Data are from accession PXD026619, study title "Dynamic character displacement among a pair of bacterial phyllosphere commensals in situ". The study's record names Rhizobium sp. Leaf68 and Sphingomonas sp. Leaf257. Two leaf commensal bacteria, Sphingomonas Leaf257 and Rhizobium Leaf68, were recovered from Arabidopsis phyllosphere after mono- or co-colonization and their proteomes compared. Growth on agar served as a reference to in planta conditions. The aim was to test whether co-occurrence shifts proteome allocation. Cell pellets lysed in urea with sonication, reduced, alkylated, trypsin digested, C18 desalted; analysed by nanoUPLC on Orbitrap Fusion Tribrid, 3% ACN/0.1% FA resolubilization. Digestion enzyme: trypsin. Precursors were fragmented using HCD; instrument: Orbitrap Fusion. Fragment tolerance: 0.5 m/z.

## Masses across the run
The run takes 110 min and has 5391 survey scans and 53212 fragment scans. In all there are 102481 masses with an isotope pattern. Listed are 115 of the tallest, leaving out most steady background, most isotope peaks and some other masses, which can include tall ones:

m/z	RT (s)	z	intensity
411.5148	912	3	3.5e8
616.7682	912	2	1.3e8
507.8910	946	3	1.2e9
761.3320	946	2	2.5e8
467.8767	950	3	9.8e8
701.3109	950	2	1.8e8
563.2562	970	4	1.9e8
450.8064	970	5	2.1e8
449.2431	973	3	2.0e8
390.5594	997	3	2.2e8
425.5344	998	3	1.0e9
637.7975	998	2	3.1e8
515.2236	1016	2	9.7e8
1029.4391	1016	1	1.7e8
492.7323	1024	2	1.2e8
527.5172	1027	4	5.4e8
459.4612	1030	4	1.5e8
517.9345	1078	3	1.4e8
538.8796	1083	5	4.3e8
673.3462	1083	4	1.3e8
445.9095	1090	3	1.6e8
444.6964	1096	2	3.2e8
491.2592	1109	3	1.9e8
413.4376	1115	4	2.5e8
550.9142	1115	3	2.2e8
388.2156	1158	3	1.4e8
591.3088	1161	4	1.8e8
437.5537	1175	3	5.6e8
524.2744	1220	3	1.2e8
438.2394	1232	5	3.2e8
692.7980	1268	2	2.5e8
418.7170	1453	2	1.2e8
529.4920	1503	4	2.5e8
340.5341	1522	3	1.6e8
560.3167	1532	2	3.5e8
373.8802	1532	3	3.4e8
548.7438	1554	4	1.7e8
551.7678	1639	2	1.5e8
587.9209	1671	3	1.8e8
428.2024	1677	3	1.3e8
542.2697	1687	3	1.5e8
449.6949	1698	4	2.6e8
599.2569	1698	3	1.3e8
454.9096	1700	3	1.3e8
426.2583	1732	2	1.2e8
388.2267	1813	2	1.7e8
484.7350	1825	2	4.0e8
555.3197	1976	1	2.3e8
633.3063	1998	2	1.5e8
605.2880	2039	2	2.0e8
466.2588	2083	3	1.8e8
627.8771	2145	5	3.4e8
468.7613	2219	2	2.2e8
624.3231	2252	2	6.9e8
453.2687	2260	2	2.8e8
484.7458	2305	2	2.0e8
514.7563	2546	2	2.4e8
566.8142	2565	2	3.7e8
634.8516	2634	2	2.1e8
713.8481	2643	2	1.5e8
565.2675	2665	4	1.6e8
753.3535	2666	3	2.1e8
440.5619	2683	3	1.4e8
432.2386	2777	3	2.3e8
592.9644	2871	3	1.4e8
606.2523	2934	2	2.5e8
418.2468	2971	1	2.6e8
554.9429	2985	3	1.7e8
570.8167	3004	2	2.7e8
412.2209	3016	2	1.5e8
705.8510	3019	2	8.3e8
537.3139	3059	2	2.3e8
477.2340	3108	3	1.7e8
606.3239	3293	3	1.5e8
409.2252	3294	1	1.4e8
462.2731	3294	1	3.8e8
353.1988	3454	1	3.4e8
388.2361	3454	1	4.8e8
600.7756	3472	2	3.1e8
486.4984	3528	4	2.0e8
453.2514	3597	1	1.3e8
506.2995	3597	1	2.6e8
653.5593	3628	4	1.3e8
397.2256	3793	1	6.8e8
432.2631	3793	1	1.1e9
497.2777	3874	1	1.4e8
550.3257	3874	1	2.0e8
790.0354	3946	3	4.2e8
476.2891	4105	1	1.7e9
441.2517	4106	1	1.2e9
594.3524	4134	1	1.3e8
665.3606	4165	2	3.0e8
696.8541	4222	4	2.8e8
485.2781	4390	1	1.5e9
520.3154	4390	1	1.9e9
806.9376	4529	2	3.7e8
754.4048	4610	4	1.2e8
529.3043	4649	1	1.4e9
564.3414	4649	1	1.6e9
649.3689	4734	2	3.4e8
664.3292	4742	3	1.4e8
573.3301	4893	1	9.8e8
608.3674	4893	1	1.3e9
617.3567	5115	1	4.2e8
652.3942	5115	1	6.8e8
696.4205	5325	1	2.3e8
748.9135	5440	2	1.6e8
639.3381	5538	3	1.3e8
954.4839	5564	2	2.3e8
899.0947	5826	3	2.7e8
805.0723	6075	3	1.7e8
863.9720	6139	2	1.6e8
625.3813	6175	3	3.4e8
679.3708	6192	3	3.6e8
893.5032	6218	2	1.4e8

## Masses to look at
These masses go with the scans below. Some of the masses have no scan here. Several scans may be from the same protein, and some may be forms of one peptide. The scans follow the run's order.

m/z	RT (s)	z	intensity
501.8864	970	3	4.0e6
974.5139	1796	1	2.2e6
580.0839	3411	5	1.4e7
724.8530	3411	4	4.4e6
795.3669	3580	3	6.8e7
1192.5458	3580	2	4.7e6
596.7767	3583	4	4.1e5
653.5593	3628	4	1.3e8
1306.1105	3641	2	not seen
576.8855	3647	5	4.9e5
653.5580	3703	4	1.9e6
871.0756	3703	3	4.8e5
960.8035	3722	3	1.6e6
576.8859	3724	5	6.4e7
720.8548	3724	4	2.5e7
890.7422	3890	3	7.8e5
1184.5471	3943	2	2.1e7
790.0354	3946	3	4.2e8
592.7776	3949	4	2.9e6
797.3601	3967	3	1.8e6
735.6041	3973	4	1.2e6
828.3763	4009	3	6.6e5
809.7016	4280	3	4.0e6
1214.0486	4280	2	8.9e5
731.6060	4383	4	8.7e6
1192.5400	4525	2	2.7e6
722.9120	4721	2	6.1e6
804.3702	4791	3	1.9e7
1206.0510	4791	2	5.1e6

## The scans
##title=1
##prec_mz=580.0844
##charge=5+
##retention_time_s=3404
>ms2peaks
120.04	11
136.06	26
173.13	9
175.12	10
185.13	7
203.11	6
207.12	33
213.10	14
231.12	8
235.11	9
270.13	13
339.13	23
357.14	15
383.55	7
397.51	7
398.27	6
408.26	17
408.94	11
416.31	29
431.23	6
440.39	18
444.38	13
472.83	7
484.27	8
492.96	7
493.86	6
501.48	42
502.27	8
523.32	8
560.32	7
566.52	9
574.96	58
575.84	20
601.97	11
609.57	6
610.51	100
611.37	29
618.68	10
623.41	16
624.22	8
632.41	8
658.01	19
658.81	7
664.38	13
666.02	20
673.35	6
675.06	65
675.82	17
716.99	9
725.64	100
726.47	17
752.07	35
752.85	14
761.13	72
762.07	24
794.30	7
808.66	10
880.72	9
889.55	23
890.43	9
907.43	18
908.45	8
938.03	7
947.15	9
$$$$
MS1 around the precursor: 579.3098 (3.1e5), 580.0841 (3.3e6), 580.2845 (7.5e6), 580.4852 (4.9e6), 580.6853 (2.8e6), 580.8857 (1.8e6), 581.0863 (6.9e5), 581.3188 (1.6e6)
Peak annotations:
175.12 y1
416.31 y3
408.26 y6^2
472.83 y7^2
501.48 y8^2
610.51 y10^2
675.06 y11^2
725.64 y12^2
761.13 y13^2
889.55 y16^2
947.15 y17^2
235.11 b2
794.30 b7
907.43 b8
560.32 b10^2
632.41 b12^2
270.13 y2-H2O
752.07 y13-H2O^2
938.03 y17-H2O^2
207.12 a2
120.04 F immonium
136.06 Y immonium
908.45 b8+i
Sequence: AYM(ox)TSHSIPDGSIATEAFGEQRDKLR (prob. 0.99)

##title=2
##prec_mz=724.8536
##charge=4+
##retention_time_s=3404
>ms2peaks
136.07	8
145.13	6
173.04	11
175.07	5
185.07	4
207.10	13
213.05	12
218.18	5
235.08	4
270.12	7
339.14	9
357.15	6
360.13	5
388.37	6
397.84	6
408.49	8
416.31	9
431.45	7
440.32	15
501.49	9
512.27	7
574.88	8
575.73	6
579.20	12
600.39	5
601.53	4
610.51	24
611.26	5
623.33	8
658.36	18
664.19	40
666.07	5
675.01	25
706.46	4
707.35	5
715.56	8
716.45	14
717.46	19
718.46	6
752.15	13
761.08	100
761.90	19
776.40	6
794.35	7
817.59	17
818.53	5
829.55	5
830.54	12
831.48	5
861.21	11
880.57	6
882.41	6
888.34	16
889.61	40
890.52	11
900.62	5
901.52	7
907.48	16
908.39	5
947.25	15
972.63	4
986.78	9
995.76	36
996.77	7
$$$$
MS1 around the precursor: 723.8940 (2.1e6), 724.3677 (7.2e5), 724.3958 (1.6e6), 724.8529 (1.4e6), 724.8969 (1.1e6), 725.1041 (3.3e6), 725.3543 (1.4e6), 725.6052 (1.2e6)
Same neutral mass as scan 1, in a different charge state and at about the same time. Shared peaks include scan 1's y3, y6^2, y8^2, y10^2, y11^2, y13^2, y16^2 and y17^2.
Peak annotations:
175.07 y1
416.31 y3
408.49 y6^2
501.49 y8^2
610.51 y10^2
675.01 y11^2
761.08 y13^2
817.59 y14^2
861.21 y15^2
889.61 y16^2
947.25 y17^2
995.76 y18^2
664.19 y18^3
888.34 y24^3
235.08 b2
707.35 b6
794.35 b7
397.84 b7^2
907.48 b8
830.54 b16-H2O^2
207.10 a2
136.07 Y immonium
908.39 b8+i
Sequence: AYM(ox)TSHSIPDGSIATEAFGEQRDKLR (prob. 0.99)

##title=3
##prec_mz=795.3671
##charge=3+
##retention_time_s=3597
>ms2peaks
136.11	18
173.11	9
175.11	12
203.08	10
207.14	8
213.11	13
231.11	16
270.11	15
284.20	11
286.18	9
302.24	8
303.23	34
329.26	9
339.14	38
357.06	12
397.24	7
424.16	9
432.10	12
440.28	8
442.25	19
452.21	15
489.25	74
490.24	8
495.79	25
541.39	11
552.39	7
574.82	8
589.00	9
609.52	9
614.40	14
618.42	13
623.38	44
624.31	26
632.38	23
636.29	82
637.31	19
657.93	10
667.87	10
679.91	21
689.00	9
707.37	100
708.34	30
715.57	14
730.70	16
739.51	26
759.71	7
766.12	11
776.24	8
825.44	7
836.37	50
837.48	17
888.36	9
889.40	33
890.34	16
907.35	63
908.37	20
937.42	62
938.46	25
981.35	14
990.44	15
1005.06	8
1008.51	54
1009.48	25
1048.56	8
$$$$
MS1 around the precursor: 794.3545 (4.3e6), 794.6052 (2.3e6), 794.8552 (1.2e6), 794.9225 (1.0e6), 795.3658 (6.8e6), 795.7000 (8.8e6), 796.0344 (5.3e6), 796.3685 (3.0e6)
Relative to scan 2, this peptide measures about 512.31 Da lighter. The peaks in common include that scan's b8 and y1. Moved by the same mass, divided by the ion's charge: scan 2's y18^2 to 739.51 (y14^2 here).
Peak annotations:
175.11 y1
303.23 y2
432.10 y3
489.25 y4
636.29 y5
707.37 y6
836.37 y7
937.42 y8
1008.51 y9
739.51 y14^2
907.35 b8
589.00 b11^2
632.38 b12^2
689.00 b13^2
286.18 y2-NH3
990.44 y9-H2O
889.40 b8-H2O
623.38 b12-H2O^2
679.91 b13-H2O^2
715.57 b14-H2O^2
207.14 a2
136.11 Y immonium
490.24 y4+i
637.31 y5+i
708.34 y6+i
837.48 y7+i
890.34 b8-H2O+i
908.37 b8+i
938.46 y8+i
1009.48 y9+i
Sequence: AYM(ox)TSHSIPDGSIATEAFGEQR (prob. 0.99)

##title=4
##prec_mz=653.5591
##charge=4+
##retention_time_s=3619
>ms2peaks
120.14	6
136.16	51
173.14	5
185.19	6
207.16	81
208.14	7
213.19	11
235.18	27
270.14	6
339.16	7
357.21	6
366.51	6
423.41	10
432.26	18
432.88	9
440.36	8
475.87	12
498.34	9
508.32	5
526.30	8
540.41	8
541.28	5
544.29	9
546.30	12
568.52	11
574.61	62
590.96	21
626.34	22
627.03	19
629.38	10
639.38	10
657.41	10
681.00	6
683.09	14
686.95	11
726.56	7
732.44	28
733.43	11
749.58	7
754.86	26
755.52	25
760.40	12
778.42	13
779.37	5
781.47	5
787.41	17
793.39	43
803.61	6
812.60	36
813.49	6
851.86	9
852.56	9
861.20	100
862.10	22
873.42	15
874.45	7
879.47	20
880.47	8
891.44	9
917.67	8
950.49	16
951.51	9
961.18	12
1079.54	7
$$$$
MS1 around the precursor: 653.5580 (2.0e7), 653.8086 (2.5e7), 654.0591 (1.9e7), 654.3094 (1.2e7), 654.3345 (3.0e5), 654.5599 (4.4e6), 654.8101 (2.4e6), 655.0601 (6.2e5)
Peak annotations:
546.30 y4
732.44 y6
879.47 y7
440.36 y7^2
950.49 y8
475.87 y8^2
1079.54 y9
540.41 y9^2
590.96 y10^2
626.34 y11^2
683.09 y12^2
726.56 y13^2
754.86 y14^2
812.60 y15^2
861.20 y16^2
574.61 y16^3
917.67 y17^2
961.18 y18^2
686.95 y19^3
749.58 y21^3
793.39 y22^3
235.18 b2
778.42 b7
891.44 b8
657.41 y5-H2O
803.61 y15-H2O^2
760.40 b7-H2O
873.42 b8-H2O
207.16 a2
526.30 a5
120.14 F immonium
136.16 Y immonium
733.43 y6+i
779.37 b7+i
874.45 b8-H2O+i
880.47 y7+i
951.51 y8+i
Sequence: AYMTSHSIPDGSIATEAFGEQRDK (prob. 0.99)

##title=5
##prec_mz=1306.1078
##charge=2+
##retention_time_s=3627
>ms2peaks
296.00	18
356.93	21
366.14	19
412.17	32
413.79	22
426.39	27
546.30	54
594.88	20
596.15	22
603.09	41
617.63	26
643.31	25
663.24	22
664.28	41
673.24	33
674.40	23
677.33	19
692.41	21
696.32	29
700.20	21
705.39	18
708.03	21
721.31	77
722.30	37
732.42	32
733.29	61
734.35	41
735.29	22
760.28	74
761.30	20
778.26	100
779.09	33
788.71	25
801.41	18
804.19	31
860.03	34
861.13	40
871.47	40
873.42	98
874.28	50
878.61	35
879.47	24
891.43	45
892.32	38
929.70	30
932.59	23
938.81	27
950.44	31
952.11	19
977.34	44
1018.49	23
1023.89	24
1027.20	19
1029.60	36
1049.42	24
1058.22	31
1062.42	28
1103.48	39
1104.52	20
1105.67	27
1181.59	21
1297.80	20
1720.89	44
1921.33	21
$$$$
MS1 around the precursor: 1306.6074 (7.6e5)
The same neutral mass as scan 4, at another charge and at about the same time. Recurring here: scan 4's b7, b8, y4, y6, y7, y8 and y16^2.
Peak annotations:
546.30 y4
732.42 y6
879.47 y7
950.44 y8
1720.89 y16
861.13 y16^2
1029.60 y19^2
366.14 b3
778.26 b7
891.43 b8
1103.48 b10
1062.42 y9-NH3
952.11 y18-H2O^2
673.24 b6-H2O
760.28 b7-H2O
873.42 b8-H2O
663.24 a6
761.30 b7-H2O+i
779.09 b7+i
874.28 b8-H2O+i
1104.52 b10+i
Sequence: AYMTSHSIPDGSIATEAFGEQRDK (prob. 0.90)

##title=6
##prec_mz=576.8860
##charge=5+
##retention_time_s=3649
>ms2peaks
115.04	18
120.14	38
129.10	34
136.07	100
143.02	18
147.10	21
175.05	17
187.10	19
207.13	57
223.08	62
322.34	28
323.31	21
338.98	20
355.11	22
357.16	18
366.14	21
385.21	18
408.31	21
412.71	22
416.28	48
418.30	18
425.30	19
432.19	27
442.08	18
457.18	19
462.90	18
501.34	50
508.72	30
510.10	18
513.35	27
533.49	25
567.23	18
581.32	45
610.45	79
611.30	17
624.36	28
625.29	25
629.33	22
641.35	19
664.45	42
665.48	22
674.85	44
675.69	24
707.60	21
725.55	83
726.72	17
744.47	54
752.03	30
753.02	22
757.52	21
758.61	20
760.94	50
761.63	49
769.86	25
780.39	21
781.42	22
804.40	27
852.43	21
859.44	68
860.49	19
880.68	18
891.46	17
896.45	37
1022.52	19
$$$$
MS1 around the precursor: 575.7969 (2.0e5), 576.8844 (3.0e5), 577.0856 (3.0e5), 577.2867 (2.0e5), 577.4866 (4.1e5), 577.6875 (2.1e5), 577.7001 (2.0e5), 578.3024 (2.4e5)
Against scan 2, this peptide measures about 15.99 Da lighter. Shared peaks include scan 2's y1, y3, y6^2, y8^2, y10^2, y11^2, y13^2 and y18^3. Shifted by that mass: scan 2's b8 to 891.46.
Peak annotations:
175.05 y1
416.28 y3
408.31 y6^2
501.34 y8^2
610.45 y10^2
674.85 y11^2
725.55 y12^2
760.94 y13^2
664.45 y18^3
366.14 b3
891.46 b8
624.36 b12^2
513.35 y4-H2O
207.13 a2
120.14 F immonium
136.07 Y immonium
Sequence: AYMTSHSIPDGSIATEAFGEQRDKLR (prob. 0.90)

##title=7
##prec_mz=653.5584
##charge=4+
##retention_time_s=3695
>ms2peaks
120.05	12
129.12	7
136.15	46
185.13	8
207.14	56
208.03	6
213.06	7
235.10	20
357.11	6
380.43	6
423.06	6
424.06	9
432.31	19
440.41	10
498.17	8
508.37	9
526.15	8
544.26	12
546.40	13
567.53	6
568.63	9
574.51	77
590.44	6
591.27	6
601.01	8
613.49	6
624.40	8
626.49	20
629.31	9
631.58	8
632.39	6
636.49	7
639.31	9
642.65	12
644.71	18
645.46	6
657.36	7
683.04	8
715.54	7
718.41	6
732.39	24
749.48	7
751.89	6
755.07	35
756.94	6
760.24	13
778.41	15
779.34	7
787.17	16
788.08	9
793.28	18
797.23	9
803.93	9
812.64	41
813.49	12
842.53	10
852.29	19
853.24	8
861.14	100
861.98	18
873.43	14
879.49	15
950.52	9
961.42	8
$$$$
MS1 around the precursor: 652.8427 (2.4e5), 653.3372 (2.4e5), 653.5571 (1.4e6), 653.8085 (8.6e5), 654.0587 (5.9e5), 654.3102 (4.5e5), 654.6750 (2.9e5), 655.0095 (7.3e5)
Same precursor as scan 4. Shared peaks include that scan's y8, y11^2, y12^2, y14^2, y15^2, y16^2, y16^3 and y22^3.
Peak annotations:
546.40 y4
732.39 y6
879.49 y7
440.41 y7^2
950.52 y8
626.49 y11^2
683.04 y12^2
755.07 y14^2
812.64 y15^2
861.14 y16^2
574.51 y16^3
793.28 y22^3
235.10 b2
778.41 b7
624.40 b12^2
129.12 y1-H2O
657.36 y5-H2O
873.43 b8-H2O
207.14 a2
120.05 F immonium
136.15 Y immonium
779.34 b7+i
Sequence: AYMTSHSIPDGSIATEAFGEQRDK (prob. 0.99)

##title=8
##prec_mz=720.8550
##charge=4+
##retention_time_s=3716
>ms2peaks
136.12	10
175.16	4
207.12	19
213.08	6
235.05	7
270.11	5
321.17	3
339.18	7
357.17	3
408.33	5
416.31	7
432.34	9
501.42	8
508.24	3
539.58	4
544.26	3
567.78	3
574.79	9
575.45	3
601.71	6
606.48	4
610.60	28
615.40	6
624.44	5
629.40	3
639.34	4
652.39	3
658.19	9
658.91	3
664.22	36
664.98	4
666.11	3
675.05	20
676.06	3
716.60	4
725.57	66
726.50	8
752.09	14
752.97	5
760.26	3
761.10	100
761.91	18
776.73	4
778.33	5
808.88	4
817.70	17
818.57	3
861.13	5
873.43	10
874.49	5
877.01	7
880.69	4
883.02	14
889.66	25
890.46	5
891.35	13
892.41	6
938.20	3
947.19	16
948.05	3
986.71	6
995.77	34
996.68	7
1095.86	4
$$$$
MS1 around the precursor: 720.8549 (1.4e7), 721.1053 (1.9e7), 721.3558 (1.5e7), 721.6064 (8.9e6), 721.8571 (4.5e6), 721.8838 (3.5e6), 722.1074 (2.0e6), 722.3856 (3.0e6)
The same neutral mass as scan 6, at another charge. Recurring here: that scan's y1, y3, y8^2, y10^2, y11^2, y12^2, y13^2 and y18^3.
Peak annotations:
175.16 y1
416.31 y3
501.42 y8^2
574.79 y9^2
610.60 y10^2
675.05 y11^2
725.57 y12^2
761.10 y13^2
817.70 y14^2
861.13 y15^2
889.66 y16^2
947.19 y17^2
995.77 y18^2
664.22 y18^3
883.02 y24^3
235.05 b2
778.33 b7
891.35 b8
270.11 y2-H2O
752.09 y13-H2O^2
658.19 y18-H2O^3
760.26 b7-H2O
873.43 b8-H2O
207.12 a2
136.12 Y immonium
874.49 b8-H2O+i
892.41 b8+i
Sequence: AYMTSHSIPDGSIATEAFGEQRDKLR (prob. 0.99)

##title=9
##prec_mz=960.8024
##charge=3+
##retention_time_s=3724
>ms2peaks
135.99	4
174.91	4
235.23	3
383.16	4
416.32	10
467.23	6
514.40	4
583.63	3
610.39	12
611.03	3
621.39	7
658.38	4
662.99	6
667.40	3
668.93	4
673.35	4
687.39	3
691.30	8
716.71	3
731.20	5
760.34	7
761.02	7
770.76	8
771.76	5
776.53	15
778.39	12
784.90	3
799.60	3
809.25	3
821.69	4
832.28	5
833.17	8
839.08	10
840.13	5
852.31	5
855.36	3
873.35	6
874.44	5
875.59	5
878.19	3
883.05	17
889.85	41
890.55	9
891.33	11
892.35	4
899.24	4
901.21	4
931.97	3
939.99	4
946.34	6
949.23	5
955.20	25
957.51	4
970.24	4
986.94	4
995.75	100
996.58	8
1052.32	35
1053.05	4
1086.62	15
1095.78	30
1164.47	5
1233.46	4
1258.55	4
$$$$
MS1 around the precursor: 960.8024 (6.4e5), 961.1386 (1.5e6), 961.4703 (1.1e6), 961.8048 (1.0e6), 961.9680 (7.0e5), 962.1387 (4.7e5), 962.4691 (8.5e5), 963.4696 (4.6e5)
The same neutral mass as scan 8, at another charge and at about the same time. Recurring here: that scan's b7, b8, y3, y10^2, y13^2, y16^2, y18^2 and y24^3.
Peak annotations:
416.32 y3
687.39 y5
610.39 y10^2
761.02 y13^2
889.85 y16^2
995.75 y18^2
1052.32 y19^2
1095.78 y20^2
776.53 y21^3
839.08 y23^3
883.05 y24^3
235.23 b2
467.23 b4
691.30 b6
778.39 b7
891.33 b8
514.40 y4-NH3
1086.62 y20-H2O^2
673.35 b6-H2O
760.34 b7-H2O
873.35 b8-H2O
770.76 y21-H2O^3 or y21-NH3^3
955.20 p-H2O^3
874.44 b8-H2O+i
892.35 b8+i
Sequence: AYMTSHSIPDGSIATEAFGEQRDKLR (prob. 0.99)

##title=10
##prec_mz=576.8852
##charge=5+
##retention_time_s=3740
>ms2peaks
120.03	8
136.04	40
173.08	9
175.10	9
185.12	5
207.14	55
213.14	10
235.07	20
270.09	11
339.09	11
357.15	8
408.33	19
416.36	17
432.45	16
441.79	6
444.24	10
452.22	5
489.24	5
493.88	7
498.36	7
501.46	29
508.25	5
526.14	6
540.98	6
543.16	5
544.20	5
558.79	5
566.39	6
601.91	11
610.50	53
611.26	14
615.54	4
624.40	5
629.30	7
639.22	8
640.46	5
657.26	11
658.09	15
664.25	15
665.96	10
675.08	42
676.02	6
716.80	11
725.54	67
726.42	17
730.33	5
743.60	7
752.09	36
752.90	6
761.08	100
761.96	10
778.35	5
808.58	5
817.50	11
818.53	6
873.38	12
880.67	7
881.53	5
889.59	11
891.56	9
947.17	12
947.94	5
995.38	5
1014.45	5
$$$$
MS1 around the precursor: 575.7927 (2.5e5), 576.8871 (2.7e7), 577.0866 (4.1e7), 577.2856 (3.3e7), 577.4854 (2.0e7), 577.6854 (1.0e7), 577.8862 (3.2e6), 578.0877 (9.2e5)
Same neutral mass as scan 8, in a different charge state and at about the same time. Recurring here: that scan's y10^2, y11^2, y12^2, y13^2, y14^2, y16^2, y17^2 and y18^3.
Peak annotations:
175.10 y1
416.36 y3
408.33 y6^2
501.46 y8^2
610.50 y10^2
675.08 y11^2
725.54 y12^2
761.08 y13^2
817.50 y14^2
889.59 y16^2
947.17 y17^2
664.25 y18^3
235.07 b2
778.35 b7
891.56 b8
624.40 b12^2
716.80 b14^2
752.09 y13-H2O^2
873.38 b8-H2O
207.14 a2
120.03 F immonium
136.04 Y immonium
Sequence: AYMTSHSIPDGSIATEAFGEQRDKLR (prob. 0.99)

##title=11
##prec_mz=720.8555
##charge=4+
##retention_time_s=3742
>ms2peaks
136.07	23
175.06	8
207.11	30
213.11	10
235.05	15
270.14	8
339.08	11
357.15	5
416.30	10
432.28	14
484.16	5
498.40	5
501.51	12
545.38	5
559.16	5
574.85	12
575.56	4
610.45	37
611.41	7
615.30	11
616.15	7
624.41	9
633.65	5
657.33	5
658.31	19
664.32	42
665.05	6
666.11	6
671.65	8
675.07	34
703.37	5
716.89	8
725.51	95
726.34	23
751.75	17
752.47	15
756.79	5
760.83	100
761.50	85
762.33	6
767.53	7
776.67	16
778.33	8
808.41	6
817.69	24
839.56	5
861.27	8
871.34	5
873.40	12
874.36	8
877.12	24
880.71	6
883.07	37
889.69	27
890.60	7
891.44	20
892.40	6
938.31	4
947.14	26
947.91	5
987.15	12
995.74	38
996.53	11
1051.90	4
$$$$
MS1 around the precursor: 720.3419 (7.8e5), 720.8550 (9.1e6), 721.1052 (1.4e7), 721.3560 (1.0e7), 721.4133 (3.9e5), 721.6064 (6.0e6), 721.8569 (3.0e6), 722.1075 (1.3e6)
Same neutral mass as scan 6, at another charge, but 2 min later. Recurring here: that scan's y1, y3, y8^2, y10^2, y11^2, y12^2, y13^2 and y18^3.
Peak annotations:
175.06 y1
416.30 y3
501.51 y8^2
610.45 y10^2
675.07 y11^2
725.51 y12^2
760.83 y13^2
817.69 y14^2
861.27 y15^2
889.69 y16^2
947.14 y17^2
995.74 y18^2
664.32 y18^3
776.67 y21^3
883.07 y24^3
235.05 b2
778.33 b7
891.44 b8
624.41 b12^2
270.14 y2-H2O
873.40 b8-H2O
207.11 a2
136.07 Y immonium
874.36 b8-H2O+i
892.40 b8+i
Sequence: AYMTSHSIPDGSIATEAFGEQRDKLR (prob. 0.99)

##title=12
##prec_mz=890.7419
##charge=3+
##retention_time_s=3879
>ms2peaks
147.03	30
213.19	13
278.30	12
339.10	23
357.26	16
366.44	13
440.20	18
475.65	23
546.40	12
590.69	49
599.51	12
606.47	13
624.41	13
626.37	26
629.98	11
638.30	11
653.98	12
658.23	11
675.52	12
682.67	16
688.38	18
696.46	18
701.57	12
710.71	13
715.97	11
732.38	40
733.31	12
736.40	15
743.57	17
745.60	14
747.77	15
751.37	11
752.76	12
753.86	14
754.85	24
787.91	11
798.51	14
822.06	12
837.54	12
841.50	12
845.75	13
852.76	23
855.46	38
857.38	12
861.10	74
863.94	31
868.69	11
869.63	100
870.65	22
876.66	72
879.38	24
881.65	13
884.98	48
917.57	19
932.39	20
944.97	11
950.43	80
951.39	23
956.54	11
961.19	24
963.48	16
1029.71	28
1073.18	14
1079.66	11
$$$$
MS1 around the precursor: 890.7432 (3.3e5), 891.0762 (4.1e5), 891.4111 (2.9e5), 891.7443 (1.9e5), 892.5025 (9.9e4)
Against scan 4, this peptide measures about 59.00 Da heavier. The peaks in common include scan 4's y6, y7, y7^2, y8, y10^2, y11^2, y14^2 and y17^2.
Peak annotations:
147.03 y1
546.40 y4
732.38 y6
879.38 y7
440.20 y7^2
950.43 y8
590.69 y10^2
626.37 y11^2
754.85 y14^2
917.57 y17^2
1029.71 y19^2
1073.18 y20^2
653.98 b12^2
475.65 b8^2 or y8^2
861.10 y16^2 or b16^2
932.39 b8-H2O or y8-H2O
961.19 y18^2 or b18-H2O^2
884.98 p-H2O^3
733.31 y6+i
951.39 y8+i
Sequence: (carb)-AYM(ox)TSHSIPDGSIATEAFGEQRDK (prob. 0.75); else something unlisted (prob. 0.25)

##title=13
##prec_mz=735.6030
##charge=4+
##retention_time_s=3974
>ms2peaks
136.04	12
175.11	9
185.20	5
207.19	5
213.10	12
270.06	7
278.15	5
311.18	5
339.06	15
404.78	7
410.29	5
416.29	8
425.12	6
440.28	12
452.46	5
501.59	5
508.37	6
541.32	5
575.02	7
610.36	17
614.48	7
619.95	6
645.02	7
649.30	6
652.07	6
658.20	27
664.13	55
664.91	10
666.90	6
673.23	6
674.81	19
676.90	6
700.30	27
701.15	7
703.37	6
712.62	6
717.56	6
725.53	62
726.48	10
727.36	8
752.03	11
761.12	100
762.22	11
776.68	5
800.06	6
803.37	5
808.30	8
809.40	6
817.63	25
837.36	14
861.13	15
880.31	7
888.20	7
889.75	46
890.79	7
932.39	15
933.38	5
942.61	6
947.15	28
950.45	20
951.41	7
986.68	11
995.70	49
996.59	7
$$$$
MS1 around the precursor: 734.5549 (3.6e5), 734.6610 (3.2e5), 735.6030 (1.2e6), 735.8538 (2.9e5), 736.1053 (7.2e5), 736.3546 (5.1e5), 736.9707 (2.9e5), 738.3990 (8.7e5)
Relative to scan 1, this peptide measures about 43.00 Da heavier. Recurring here: that scan's y1, y3, y11^2, y12^2, y13^2, y16^2 and y17^2. Shifted by that mass: scan 1's b2 to 278.15, b7 to 837.36, b8 to 950.45.
Peak annotations:
175.11 y1
416.29 y3
674.81 y11^2
725.53 y12^2
761.12 y13^2
817.63 y14^2
889.75 y16^2
947.15 y17^2
995.70 y18^2
664.13 y18^3
278.15 b2
425.12 b3
213.10 b3^2
837.36 b7
950.45 b8
752.03 y13-H2O^2
986.68 y18-H2O^2
932.39 b8-H2O
610.36 b11^2 or y10^2
861.13 y15^2 or b16^2
136.04 Y immonium
933.38 b8-H2O+i
951.41 b8+i
Sequence: (carb)-AYM(ox)TSHSIPDGSIATEAFGEQRDKLR (prob. 0.80); else something unlisted (prob. 0.20)

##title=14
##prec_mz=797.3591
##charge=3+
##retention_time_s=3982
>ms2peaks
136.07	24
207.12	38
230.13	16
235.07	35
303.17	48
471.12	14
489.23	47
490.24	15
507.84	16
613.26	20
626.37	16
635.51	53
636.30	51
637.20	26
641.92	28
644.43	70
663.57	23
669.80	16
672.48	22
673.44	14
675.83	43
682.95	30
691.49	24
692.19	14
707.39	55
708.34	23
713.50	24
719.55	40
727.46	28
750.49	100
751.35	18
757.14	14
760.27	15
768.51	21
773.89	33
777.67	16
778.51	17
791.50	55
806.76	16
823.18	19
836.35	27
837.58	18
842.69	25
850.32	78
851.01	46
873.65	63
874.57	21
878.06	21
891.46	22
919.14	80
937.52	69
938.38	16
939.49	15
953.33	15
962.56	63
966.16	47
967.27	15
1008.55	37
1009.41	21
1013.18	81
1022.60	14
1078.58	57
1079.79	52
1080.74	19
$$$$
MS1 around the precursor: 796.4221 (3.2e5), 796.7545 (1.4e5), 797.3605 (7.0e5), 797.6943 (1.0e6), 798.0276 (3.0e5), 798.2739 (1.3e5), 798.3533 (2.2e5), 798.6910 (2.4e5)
Relative to scan 3, the neutral mass is about 5.98 Da heavier. Recurring here: that scan's y2, y4, y5, y6, y7, y8 and y9. Shifted by that mass, divided by the ion's charge: scan 3's b12^2 to 635.51.
Peak annotations:
303.17 y2
489.23 y4
636.30 y5
707.39 y6
836.35 y7
937.52 y8
1008.55 y9
750.49 y14^2
806.76 y15^2
850.32 y16^2
919.14 y17^2
613.26 y17^3
962.56 y18^2
1013.18 y19^2
675.83 y19^3
1078.58 y20^2
719.55 y20^3
773.89 y21^3
235.07 b2
891.46 b8
635.51 b12^2
727.46 b14^2
842.69 b16^2
878.06 b17^2
760.27 b7-H2O
626.37 b12-H2O^2
682.95 b13-H2O^2
207.12 a2
791.50 p-H2O^3
136.07 Y immonium
490.24 y4+i
637.20 y5+i
708.34 y6+i
938.38 y8+i
1009.41 y9+i
Sequence: AYMTSHSIPDGSIATEAFGEQR with a sodium ion in place of a proton (+21.982 Da) (unlocalised) (prob. 0.90)

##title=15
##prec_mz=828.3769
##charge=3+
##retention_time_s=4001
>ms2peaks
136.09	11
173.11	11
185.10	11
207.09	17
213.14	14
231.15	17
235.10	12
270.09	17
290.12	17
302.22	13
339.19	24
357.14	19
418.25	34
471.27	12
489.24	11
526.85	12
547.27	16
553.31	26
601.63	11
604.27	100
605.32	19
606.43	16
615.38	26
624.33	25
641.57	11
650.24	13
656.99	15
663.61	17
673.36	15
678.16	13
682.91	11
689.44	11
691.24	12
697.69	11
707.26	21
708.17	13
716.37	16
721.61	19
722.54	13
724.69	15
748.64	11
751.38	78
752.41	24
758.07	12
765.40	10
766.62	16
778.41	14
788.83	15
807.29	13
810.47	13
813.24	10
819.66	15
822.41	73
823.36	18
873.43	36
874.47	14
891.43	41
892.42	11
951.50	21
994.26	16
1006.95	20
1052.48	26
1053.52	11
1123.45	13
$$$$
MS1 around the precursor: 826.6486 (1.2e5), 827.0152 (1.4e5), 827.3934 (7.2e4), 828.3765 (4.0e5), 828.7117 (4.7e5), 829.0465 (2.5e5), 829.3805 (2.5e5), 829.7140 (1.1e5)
Compared with scan 5, the neutral mass is about 128.09 Da lighter. Recurring here: that scan's b7 and b8. Moved by the same mass: that scan's y4 to 418.25 (y3 here), y6 to 604.27 (y5 here), y7 to 751.38 (y6 here), y8 to 822.41 (y7 here).
Peak annotations:
290.12 y2
418.25 y3
547.27 y4
604.27 y5
751.38 y6
822.41 y7
951.50 y8
1052.48 y9
526.85 y9^2
1123.45 y10
748.64 y14^2
235.10 b2
778.41 b7
891.43 b8
624.33 b12^2
716.37 b14^2
873.43 b8-H2O
615.38 b12-H2O^2
758.07 b15-H2O^2
207.09 a2
673.36 b6-H2O or y19^3
691.24 b6 or y13^2
136.09 Y immonium
605.32 y5+i
752.41 y6+i
823.36 y7+i
874.47 b8-H2O+i
892.42 b8+i
1053.52 y9+i
Sequence: AYMTSHSIPDGSIATEAFGEQRD (prob. 0.99)

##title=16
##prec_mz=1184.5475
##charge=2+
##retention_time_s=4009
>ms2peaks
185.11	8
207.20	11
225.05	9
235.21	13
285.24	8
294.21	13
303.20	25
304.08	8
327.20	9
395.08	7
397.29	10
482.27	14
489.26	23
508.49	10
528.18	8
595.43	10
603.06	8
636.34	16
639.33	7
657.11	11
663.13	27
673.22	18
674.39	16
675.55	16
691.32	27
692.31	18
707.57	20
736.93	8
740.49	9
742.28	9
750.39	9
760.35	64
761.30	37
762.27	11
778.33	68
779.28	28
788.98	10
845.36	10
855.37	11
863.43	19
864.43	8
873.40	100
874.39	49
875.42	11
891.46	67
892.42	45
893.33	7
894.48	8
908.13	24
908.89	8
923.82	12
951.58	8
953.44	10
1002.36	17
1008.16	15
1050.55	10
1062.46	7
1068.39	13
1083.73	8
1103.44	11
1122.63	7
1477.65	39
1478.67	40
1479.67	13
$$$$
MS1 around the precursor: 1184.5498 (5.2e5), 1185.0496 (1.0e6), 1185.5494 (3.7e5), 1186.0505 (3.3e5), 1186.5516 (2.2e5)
Against scan 3, the neutral mass is about 16.00 Da lighter. Recurring here: that scan's y2, y4 and y5. Shifted by that mass: that scan's b8 to 891.46.
Peak annotations:
303.20 y2
489.26 y4
636.34 y5
1477.65 y14
908.13 y17^2
951.58 y18^2
235.21 b2
691.32 b6
778.33 b7
891.46 b8
1103.44 b10
285.24 y2-H2O
673.22 b6-H2O
760.35 b7-H2O
873.40 b8-H2O
207.20 a2
750.39 a7
863.43 a8
761.30 b7-H2O+i
779.28 b7+i
874.39 b8-H2O+i
892.42 b8+i
1478.67 y14+i
Sequence: AYMTSHSIPDGSIATEAFGEQR (prob. 0.99)

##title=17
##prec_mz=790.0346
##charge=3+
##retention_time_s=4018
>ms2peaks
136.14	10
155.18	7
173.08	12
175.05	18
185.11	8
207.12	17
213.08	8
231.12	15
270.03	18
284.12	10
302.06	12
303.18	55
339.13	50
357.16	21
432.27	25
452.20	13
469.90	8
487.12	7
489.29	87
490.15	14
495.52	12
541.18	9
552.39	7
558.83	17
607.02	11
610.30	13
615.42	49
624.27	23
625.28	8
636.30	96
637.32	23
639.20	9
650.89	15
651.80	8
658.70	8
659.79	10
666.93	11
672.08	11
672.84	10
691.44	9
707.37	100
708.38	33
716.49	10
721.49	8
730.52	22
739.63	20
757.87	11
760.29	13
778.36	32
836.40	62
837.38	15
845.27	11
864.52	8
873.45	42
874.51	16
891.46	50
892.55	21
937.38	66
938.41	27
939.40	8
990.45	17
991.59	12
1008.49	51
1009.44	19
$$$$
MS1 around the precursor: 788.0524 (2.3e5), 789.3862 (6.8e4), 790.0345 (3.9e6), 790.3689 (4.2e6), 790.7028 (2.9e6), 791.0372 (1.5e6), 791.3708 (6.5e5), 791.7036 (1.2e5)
The same neutral mass as scan 16, in a different charge state and at about the same time. The peaks in common include scan 16's b7, b8, y2, y4 and y5.
Peak annotations:
175.05 y1
303.18 y2
432.27 y3
489.29 y4
636.30 y5
707.37 y6
836.40 y7
937.38 y8
1008.49 y9
739.63 y14^2
778.36 b7
891.46 b8
624.27 b12^2
716.49 b14^2
990.45 y9-H2O
730.52 y14-H2O^2
760.29 b7-H2O
873.45 b8-H2O
615.42 b12-H2O^2
757.87 b15-H2O^2
207.12 a2
136.14 Y immonium
490.15 y4+i
637.32 y5+i
708.38 y6+i
837.38 y7+i
874.51 b8-H2O+i
892.55 b8+i
938.41 y8+i
991.59 y9-H2O+i
1009.44 y9+i
Sequence: AYMTSHSIPDGSIATEAFGEQR (prob. 0.99)

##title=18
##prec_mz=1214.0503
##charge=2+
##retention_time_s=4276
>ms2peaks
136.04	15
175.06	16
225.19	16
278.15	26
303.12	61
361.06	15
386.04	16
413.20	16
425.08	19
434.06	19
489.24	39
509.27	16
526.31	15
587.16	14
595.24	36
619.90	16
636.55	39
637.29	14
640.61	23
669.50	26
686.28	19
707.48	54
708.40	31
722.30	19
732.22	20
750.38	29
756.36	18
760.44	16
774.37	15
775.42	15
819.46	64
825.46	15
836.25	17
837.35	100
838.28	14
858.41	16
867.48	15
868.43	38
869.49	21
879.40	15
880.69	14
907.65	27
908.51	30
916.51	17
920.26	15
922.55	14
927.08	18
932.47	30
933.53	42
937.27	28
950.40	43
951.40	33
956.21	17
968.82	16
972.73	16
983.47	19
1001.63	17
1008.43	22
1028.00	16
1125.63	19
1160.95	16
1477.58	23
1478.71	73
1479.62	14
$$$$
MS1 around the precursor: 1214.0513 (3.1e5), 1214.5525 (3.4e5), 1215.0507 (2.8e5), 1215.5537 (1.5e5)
Compared with scan 3, the neutral mass is about 43.01 Da heavier. Shared peaks include that scan's y1, y2, y4, y5, y6, y7, y8 and y9. Moved by the same mass: that scan's b8 to 950.40.
Peak annotations:
175.06 y1
303.12 y2
489.24 y4
636.55 y5
707.48 y6
836.25 y7
937.27 y8
1008.43 y9
1477.58 y14
278.15 b2
425.08 b3
526.31 b4
750.38 b6
837.35 b7
950.40 b8
595.24 b5-H2O
732.22 b6-H2O
932.47 b8-H2O
722.30 a6
922.55 a8
819.46 b7-H2O or y7-NH3
136.04 Y immonium
708.40 y6+i
838.28 b7+i
951.40 b8+i
Sequence: (carb)-AYM(ox)TSHSIPDGSIATEAFGEQR (prob. 0.85); else something unlisted (prob. 0.15)

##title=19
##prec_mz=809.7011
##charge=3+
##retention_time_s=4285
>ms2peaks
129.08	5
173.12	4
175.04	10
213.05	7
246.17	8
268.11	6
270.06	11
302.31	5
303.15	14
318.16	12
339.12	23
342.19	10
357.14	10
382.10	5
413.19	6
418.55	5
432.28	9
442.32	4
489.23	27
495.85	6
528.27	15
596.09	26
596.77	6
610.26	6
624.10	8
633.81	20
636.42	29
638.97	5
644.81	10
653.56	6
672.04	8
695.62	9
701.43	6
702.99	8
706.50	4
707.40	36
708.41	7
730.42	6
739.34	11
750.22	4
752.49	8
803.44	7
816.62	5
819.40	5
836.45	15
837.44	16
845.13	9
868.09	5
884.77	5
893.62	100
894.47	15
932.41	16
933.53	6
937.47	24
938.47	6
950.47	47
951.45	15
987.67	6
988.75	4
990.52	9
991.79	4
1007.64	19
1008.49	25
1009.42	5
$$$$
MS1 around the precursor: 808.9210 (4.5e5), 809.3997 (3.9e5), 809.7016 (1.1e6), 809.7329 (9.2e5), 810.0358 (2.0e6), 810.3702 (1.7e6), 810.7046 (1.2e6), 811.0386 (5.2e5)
Same neutral mass as scan 18, in a different charge state and at about the same time. Recurring here: scan 18's y1, y2, y4, y5, y6, y7, y8 and y9.
Peak annotations:
175.04 y1
303.15 y2
432.28 y3
489.23 y4
636.42 y5
707.40 y6
836.45 y7
937.47 y8
1008.49 y9
633.81 y12^2
739.34 y14^2
750.22 b6
837.44 b7
950.47 b8
610.26 b11^2
990.52 y9-H2O
730.42 y14-H2O^2
932.41 b8-H2O
644.81 b12-H2O^2
701.43 b13-H2O^2
708.41 y6+i
933.53 b8-H2O+i
938.47 y8+i
1009.42 y9+i
Sequence: (carb)-AYM(ox)TSHSIPDGSIATEAFGEQR (prob. 0.65); else something unlisted (prob. 0.35)

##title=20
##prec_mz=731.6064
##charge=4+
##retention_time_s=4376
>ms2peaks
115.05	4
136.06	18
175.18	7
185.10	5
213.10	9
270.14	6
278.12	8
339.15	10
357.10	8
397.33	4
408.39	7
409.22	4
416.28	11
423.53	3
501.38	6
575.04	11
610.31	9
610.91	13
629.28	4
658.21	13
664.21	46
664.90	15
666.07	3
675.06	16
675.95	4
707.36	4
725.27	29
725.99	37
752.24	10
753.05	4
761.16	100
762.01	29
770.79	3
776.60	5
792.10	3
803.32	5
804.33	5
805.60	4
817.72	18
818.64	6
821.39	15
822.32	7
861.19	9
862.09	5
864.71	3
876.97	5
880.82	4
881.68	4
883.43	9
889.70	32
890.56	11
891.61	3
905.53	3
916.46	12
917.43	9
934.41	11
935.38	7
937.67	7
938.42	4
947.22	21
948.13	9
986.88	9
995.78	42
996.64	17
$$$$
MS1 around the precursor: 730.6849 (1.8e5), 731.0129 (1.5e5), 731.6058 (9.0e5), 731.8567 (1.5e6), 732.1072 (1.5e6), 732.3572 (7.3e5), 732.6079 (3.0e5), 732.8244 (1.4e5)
Compared with scan 6, this peptide measures about 43.00 Da heavier. Shared peaks include that scan's y1, y3, y6^2, y8^2, y10^2, y11^2, y13^2 and y18^3. Moved by the same mass: that scan's b8 to 934.41.
Peak annotations:
175.18 y1
416.28 y3
408.39 y6^2
501.38 y8^2
575.04 y9^2
610.31 y10^2
675.06 y11^2
761.16 y13^2
817.72 y14^2
861.19 y15^2
889.70 y16^2
947.22 y17^2
995.78 y18^2
664.21 y18^3
115.05 b1
278.12 b2
821.39 b7
934.41 b8
270.14 y2-H2O
803.32 b7-H2O
916.46 b8-H2O
136.06 Y immonium
822.32 b7+i
935.38 b8+i
Sequence: (carb)-AYMTSHSIPDGSIATEAFGEQRDKLR (prob. 0.85); else something unlisted (prob. 0.15)

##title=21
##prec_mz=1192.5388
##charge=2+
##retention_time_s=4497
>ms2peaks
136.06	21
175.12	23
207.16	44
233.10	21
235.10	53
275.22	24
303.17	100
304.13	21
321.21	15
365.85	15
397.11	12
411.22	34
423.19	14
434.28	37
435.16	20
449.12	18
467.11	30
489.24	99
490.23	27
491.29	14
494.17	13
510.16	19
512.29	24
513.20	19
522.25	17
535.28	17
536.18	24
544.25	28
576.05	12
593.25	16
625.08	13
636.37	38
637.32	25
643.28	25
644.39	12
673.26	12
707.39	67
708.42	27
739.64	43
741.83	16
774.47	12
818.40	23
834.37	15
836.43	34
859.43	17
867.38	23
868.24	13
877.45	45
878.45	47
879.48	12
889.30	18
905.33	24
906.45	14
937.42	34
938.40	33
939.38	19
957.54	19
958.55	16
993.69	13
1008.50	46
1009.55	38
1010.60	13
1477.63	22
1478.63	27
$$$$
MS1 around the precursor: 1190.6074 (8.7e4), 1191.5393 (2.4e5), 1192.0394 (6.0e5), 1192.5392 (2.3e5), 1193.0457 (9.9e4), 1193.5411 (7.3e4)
The same neutral mass as scan 3, at another charge, but 15 min later. Recurring here: scan 3's y2, y4, y5, y6, y7, y8, y9 and y14^2.
Peak annotations:
175.12 y1
303.17 y2
489.24 y4
636.37 y5
707.39 y6
836.43 y7
937.42 y8
1008.50 y9
1477.63 y14
739.64 y14^2
235.10 b2
818.40 y7-H2O
207.16 a2
136.06 Y immonium
490.23 y4+i
708.42 y6+i
Sequence: AYM(ox)TSHSIPDGSIATEAFGEQR (prob. 0.65); else AYMTSH(ox)SIPDGSIATEAFGEQR (prob. 0.20)

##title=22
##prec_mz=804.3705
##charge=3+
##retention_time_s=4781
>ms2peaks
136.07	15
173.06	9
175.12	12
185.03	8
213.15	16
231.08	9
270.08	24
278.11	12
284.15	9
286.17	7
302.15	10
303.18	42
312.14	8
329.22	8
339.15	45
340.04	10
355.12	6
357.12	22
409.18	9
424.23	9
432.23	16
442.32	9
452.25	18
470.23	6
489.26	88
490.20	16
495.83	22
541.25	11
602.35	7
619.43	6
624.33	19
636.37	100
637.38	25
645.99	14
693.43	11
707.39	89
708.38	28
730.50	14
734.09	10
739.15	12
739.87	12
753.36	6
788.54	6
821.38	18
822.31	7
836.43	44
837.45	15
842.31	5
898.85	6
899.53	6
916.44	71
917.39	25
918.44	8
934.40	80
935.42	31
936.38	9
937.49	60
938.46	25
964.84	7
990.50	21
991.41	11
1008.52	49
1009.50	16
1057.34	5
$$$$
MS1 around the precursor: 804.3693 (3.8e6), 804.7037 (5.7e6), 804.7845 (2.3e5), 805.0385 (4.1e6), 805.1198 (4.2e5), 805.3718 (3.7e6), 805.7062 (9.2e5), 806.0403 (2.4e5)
Compared with scan 18, the neutral mass is about 16.00 Da lighter. Shared peaks include that scan's y1, y2, y4, y5, y6, y7, y8 and y9. Moved by the same mass: scan 18's b3 to 409.18, b7 to 821.38, b8 to 934.40.
Peak annotations:
175.12 y1
303.18 y2
432.23 y3
489.26 y4
636.37 y5
707.39 y6
836.43 y7
937.49 y8
1008.52 y9
278.11 b2
409.18 b3
821.38 b7
934.40 b8
602.35 b11^2
645.99 b12^2
788.54 b15^2
286.17 y2-NH3
619.43 y5-NH3
624.33 y12-H2O^2
730.50 y14-H2O^2
916.44 b8-H2O
693.43 b13-H2O^2
990.50 b19^2 or y9-H2O
136.07 Y immonium
490.20 y4+i
637.38 y5+i
708.38 y6+i
822.31 b7+i
837.45 y7+i
917.39 b8-H2O+i
935.42 b8+i
938.46 y8+i
1009.50 y9+i
Sequence: (carb)-AYMTSHSIPDGSIATEAFGEQR (prob. 0.75); else something unlisted (prob. 0.25)

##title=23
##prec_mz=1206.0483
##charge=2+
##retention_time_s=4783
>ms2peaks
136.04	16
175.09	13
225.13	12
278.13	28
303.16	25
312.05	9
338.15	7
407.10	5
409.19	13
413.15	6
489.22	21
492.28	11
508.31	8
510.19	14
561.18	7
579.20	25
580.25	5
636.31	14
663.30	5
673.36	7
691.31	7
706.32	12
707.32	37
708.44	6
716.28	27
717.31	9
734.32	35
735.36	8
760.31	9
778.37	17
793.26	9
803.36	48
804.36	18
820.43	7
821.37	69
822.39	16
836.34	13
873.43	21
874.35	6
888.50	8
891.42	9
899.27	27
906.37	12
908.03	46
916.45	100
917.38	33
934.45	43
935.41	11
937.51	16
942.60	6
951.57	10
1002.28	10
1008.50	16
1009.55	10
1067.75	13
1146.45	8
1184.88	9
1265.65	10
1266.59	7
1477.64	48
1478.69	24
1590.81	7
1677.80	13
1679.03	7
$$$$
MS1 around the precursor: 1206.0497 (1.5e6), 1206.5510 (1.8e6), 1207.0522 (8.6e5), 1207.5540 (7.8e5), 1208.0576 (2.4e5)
Against scan 18, the neutral mass is about 16.00 Da lighter. Shared peaks include that scan's y2, y4, y5, y6, y7, y8, y9 and y14. Shifted by that mass: scan 18's b3 to 409.19, b4 to 510.19, b6 to 734.32, b7 to 821.37, b8 to 934.45.
Peak annotations:
175.09 y1
303.16 y2
489.22 y4
636.31 y5
707.32 y6
836.34 y7
937.51 y8
1008.50 y9
1265.65 y12
691.31 y13^2
1477.64 y14
1590.81 y15
1677.80 y16
908.03 y17^2
951.57 y18^2
1002.28 y19^2
1067.75 y20^2
278.13 b2
409.19 b3
510.19 b4
734.32 b6
821.37 b7
934.45 b8
1146.45 b10
888.50 b17^2
942.60 y18-H2O^2
492.28 b4-H2O
579.20 b5-H2O
716.28 b6-H2O
803.36 b7-H2O
916.45 b8-H2O
706.32 a6
793.26 a7
906.37 a8
136.04 Y immonium
708.44 y6+i
717.31 b6-H2O+i
735.36 b6+i
804.36 b7-H2O+i
822.39 b7+i
917.38 b8-H2O+i
935.41 b8+i
1009.55 y9+i
1266.59 y12+i
1478.69 y14+i
Sequence: (carb)-AYMTSHSIPDGSIATEAFGEQR (prob. 0.90)

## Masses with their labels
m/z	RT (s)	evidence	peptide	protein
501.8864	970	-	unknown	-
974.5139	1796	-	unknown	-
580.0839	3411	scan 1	AYM(ox)TSHSIPDGSIATEAFGEQRDKLR	OmpA family protein (A0ABU5LM94)
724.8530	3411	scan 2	AYM(ox)TSHSIPDGSIATEAFGEQRDKLR	OmpA family protein (A0ABU5LM94)
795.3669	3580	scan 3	AYM(ox)TSHSIPDGSIATEAFGEQR	OmpA family protein (A0ABU5LM94)
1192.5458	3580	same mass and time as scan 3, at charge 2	AYM(ox)TSHSIPDGSIATEAFGEQR	OmpA family protein (A0ABU5LM94)
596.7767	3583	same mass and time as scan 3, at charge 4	AYM(ox)TSHSIPDGSIATEAFGEQR	OmpA family protein (A0ABU5LM94)
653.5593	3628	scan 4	AYMTSHSIPDGSIATEAFGEQRDK	OmpA family protein (A0ABU5LM94)
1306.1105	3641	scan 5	AYMTSHSIPDGSIATEAFGEQRDK	OmpA family protein (A0ABU5LM94)
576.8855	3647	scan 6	AYMTSHSIPDGSIATEAFGEQRDKLR	OmpA family protein (A0ABU5LM94)
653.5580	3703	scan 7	AYMTSHSIPDGSIATEAFGEQRDK	OmpA family protein (A0ABU5LM94)
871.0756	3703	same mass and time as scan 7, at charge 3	AYMTSHSIPDGSIATEAFGEQRDK	OmpA family protein (A0ABU5LM94)
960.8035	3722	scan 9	AYMTSHSIPDGSIATEAFGEQRDKLR	OmpA family protein (A0ABU5LM94)
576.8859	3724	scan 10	AYMTSHSIPDGSIATEAFGEQRDKLR	OmpA family protein (A0ABU5LM94)
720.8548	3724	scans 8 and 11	AYMTSHSIPDGSIATEAFGEQRDKLR	OmpA family protein (A0ABU5LM94)
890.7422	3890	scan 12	(carb)-AYM(ox)TSHSIPDGSIATEAFGEQRDK (uncertain)	OmpA family protein (A0ABU5LM94), if the peptide is right
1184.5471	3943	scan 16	AYMTSHSIPDGSIATEAFGEQR	OmpA family protein (A0ABU5LM94)
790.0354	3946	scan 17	AYMTSHSIPDGSIATEAFGEQR	OmpA family protein (A0ABU5LM94)
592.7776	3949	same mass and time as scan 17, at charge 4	AYMTSHSIPDGSIATEAFGEQR	OmpA family protein (A0ABU5LM94)
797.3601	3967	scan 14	AYMTSHSIPDGSIATEAFGEQR plus a sodium ion in place of a proton (+21.982 Da), site not determined	OmpA family protein (A0ABU5LM94)
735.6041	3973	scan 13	(carb)-AYM(ox)TSHSIPDGSIATEAFGEQRDKLR (uncertain)	OmpA family protein (A0ABU5LM94), if the peptide is right
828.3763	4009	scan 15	AYMTSHSIPDGSIATEAFGEQRD	OmpA family protein (A0ABU5LM94)
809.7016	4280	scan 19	(carb)-AYM(ox)TSHSIPDGSIATEAFGEQR (uncertain)	OmpA family protein (A0ABU5LM94), if the peptide is right
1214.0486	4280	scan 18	(carb)-AYM(ox)TSHSIPDGSIATEAFGEQR	OmpA family protein (A0ABU5LM94)
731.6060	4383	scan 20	(carb)-AYMTSHSIPDGSIATEAFGEQRDKLR	OmpA family protein (A0ABU5LM94)
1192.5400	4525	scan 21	AYM(ox)TSHSIPDGSIATEAFGEQR (site uncertain)	OmpA family protein (A0ABU5LM94)
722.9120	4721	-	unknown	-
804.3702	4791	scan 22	(carb)-AYMTSHSIPDGSIATEAFGEQR (uncertain)	OmpA family protein (A0ABU5LM94), if the peptide is right
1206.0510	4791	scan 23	(carb)-AYMTSHSIPDGSIATEAFGEQR	OmpA family protein (A0ABU5LM94)

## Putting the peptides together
- Scans 1, 2, 3, 4, 5, 6, 7, 8, 9, 10, 11, 14, 15, 16, 17, 18, 20, 21 and 23: 4 peptides of OmpA family protein (N4G62_03365, A0ABU5LM94, Sphingomonas sanguinis). These scans cover residues 325-350 of its 375 residues. Scans 12, 13, 19 and 22 may belong here too.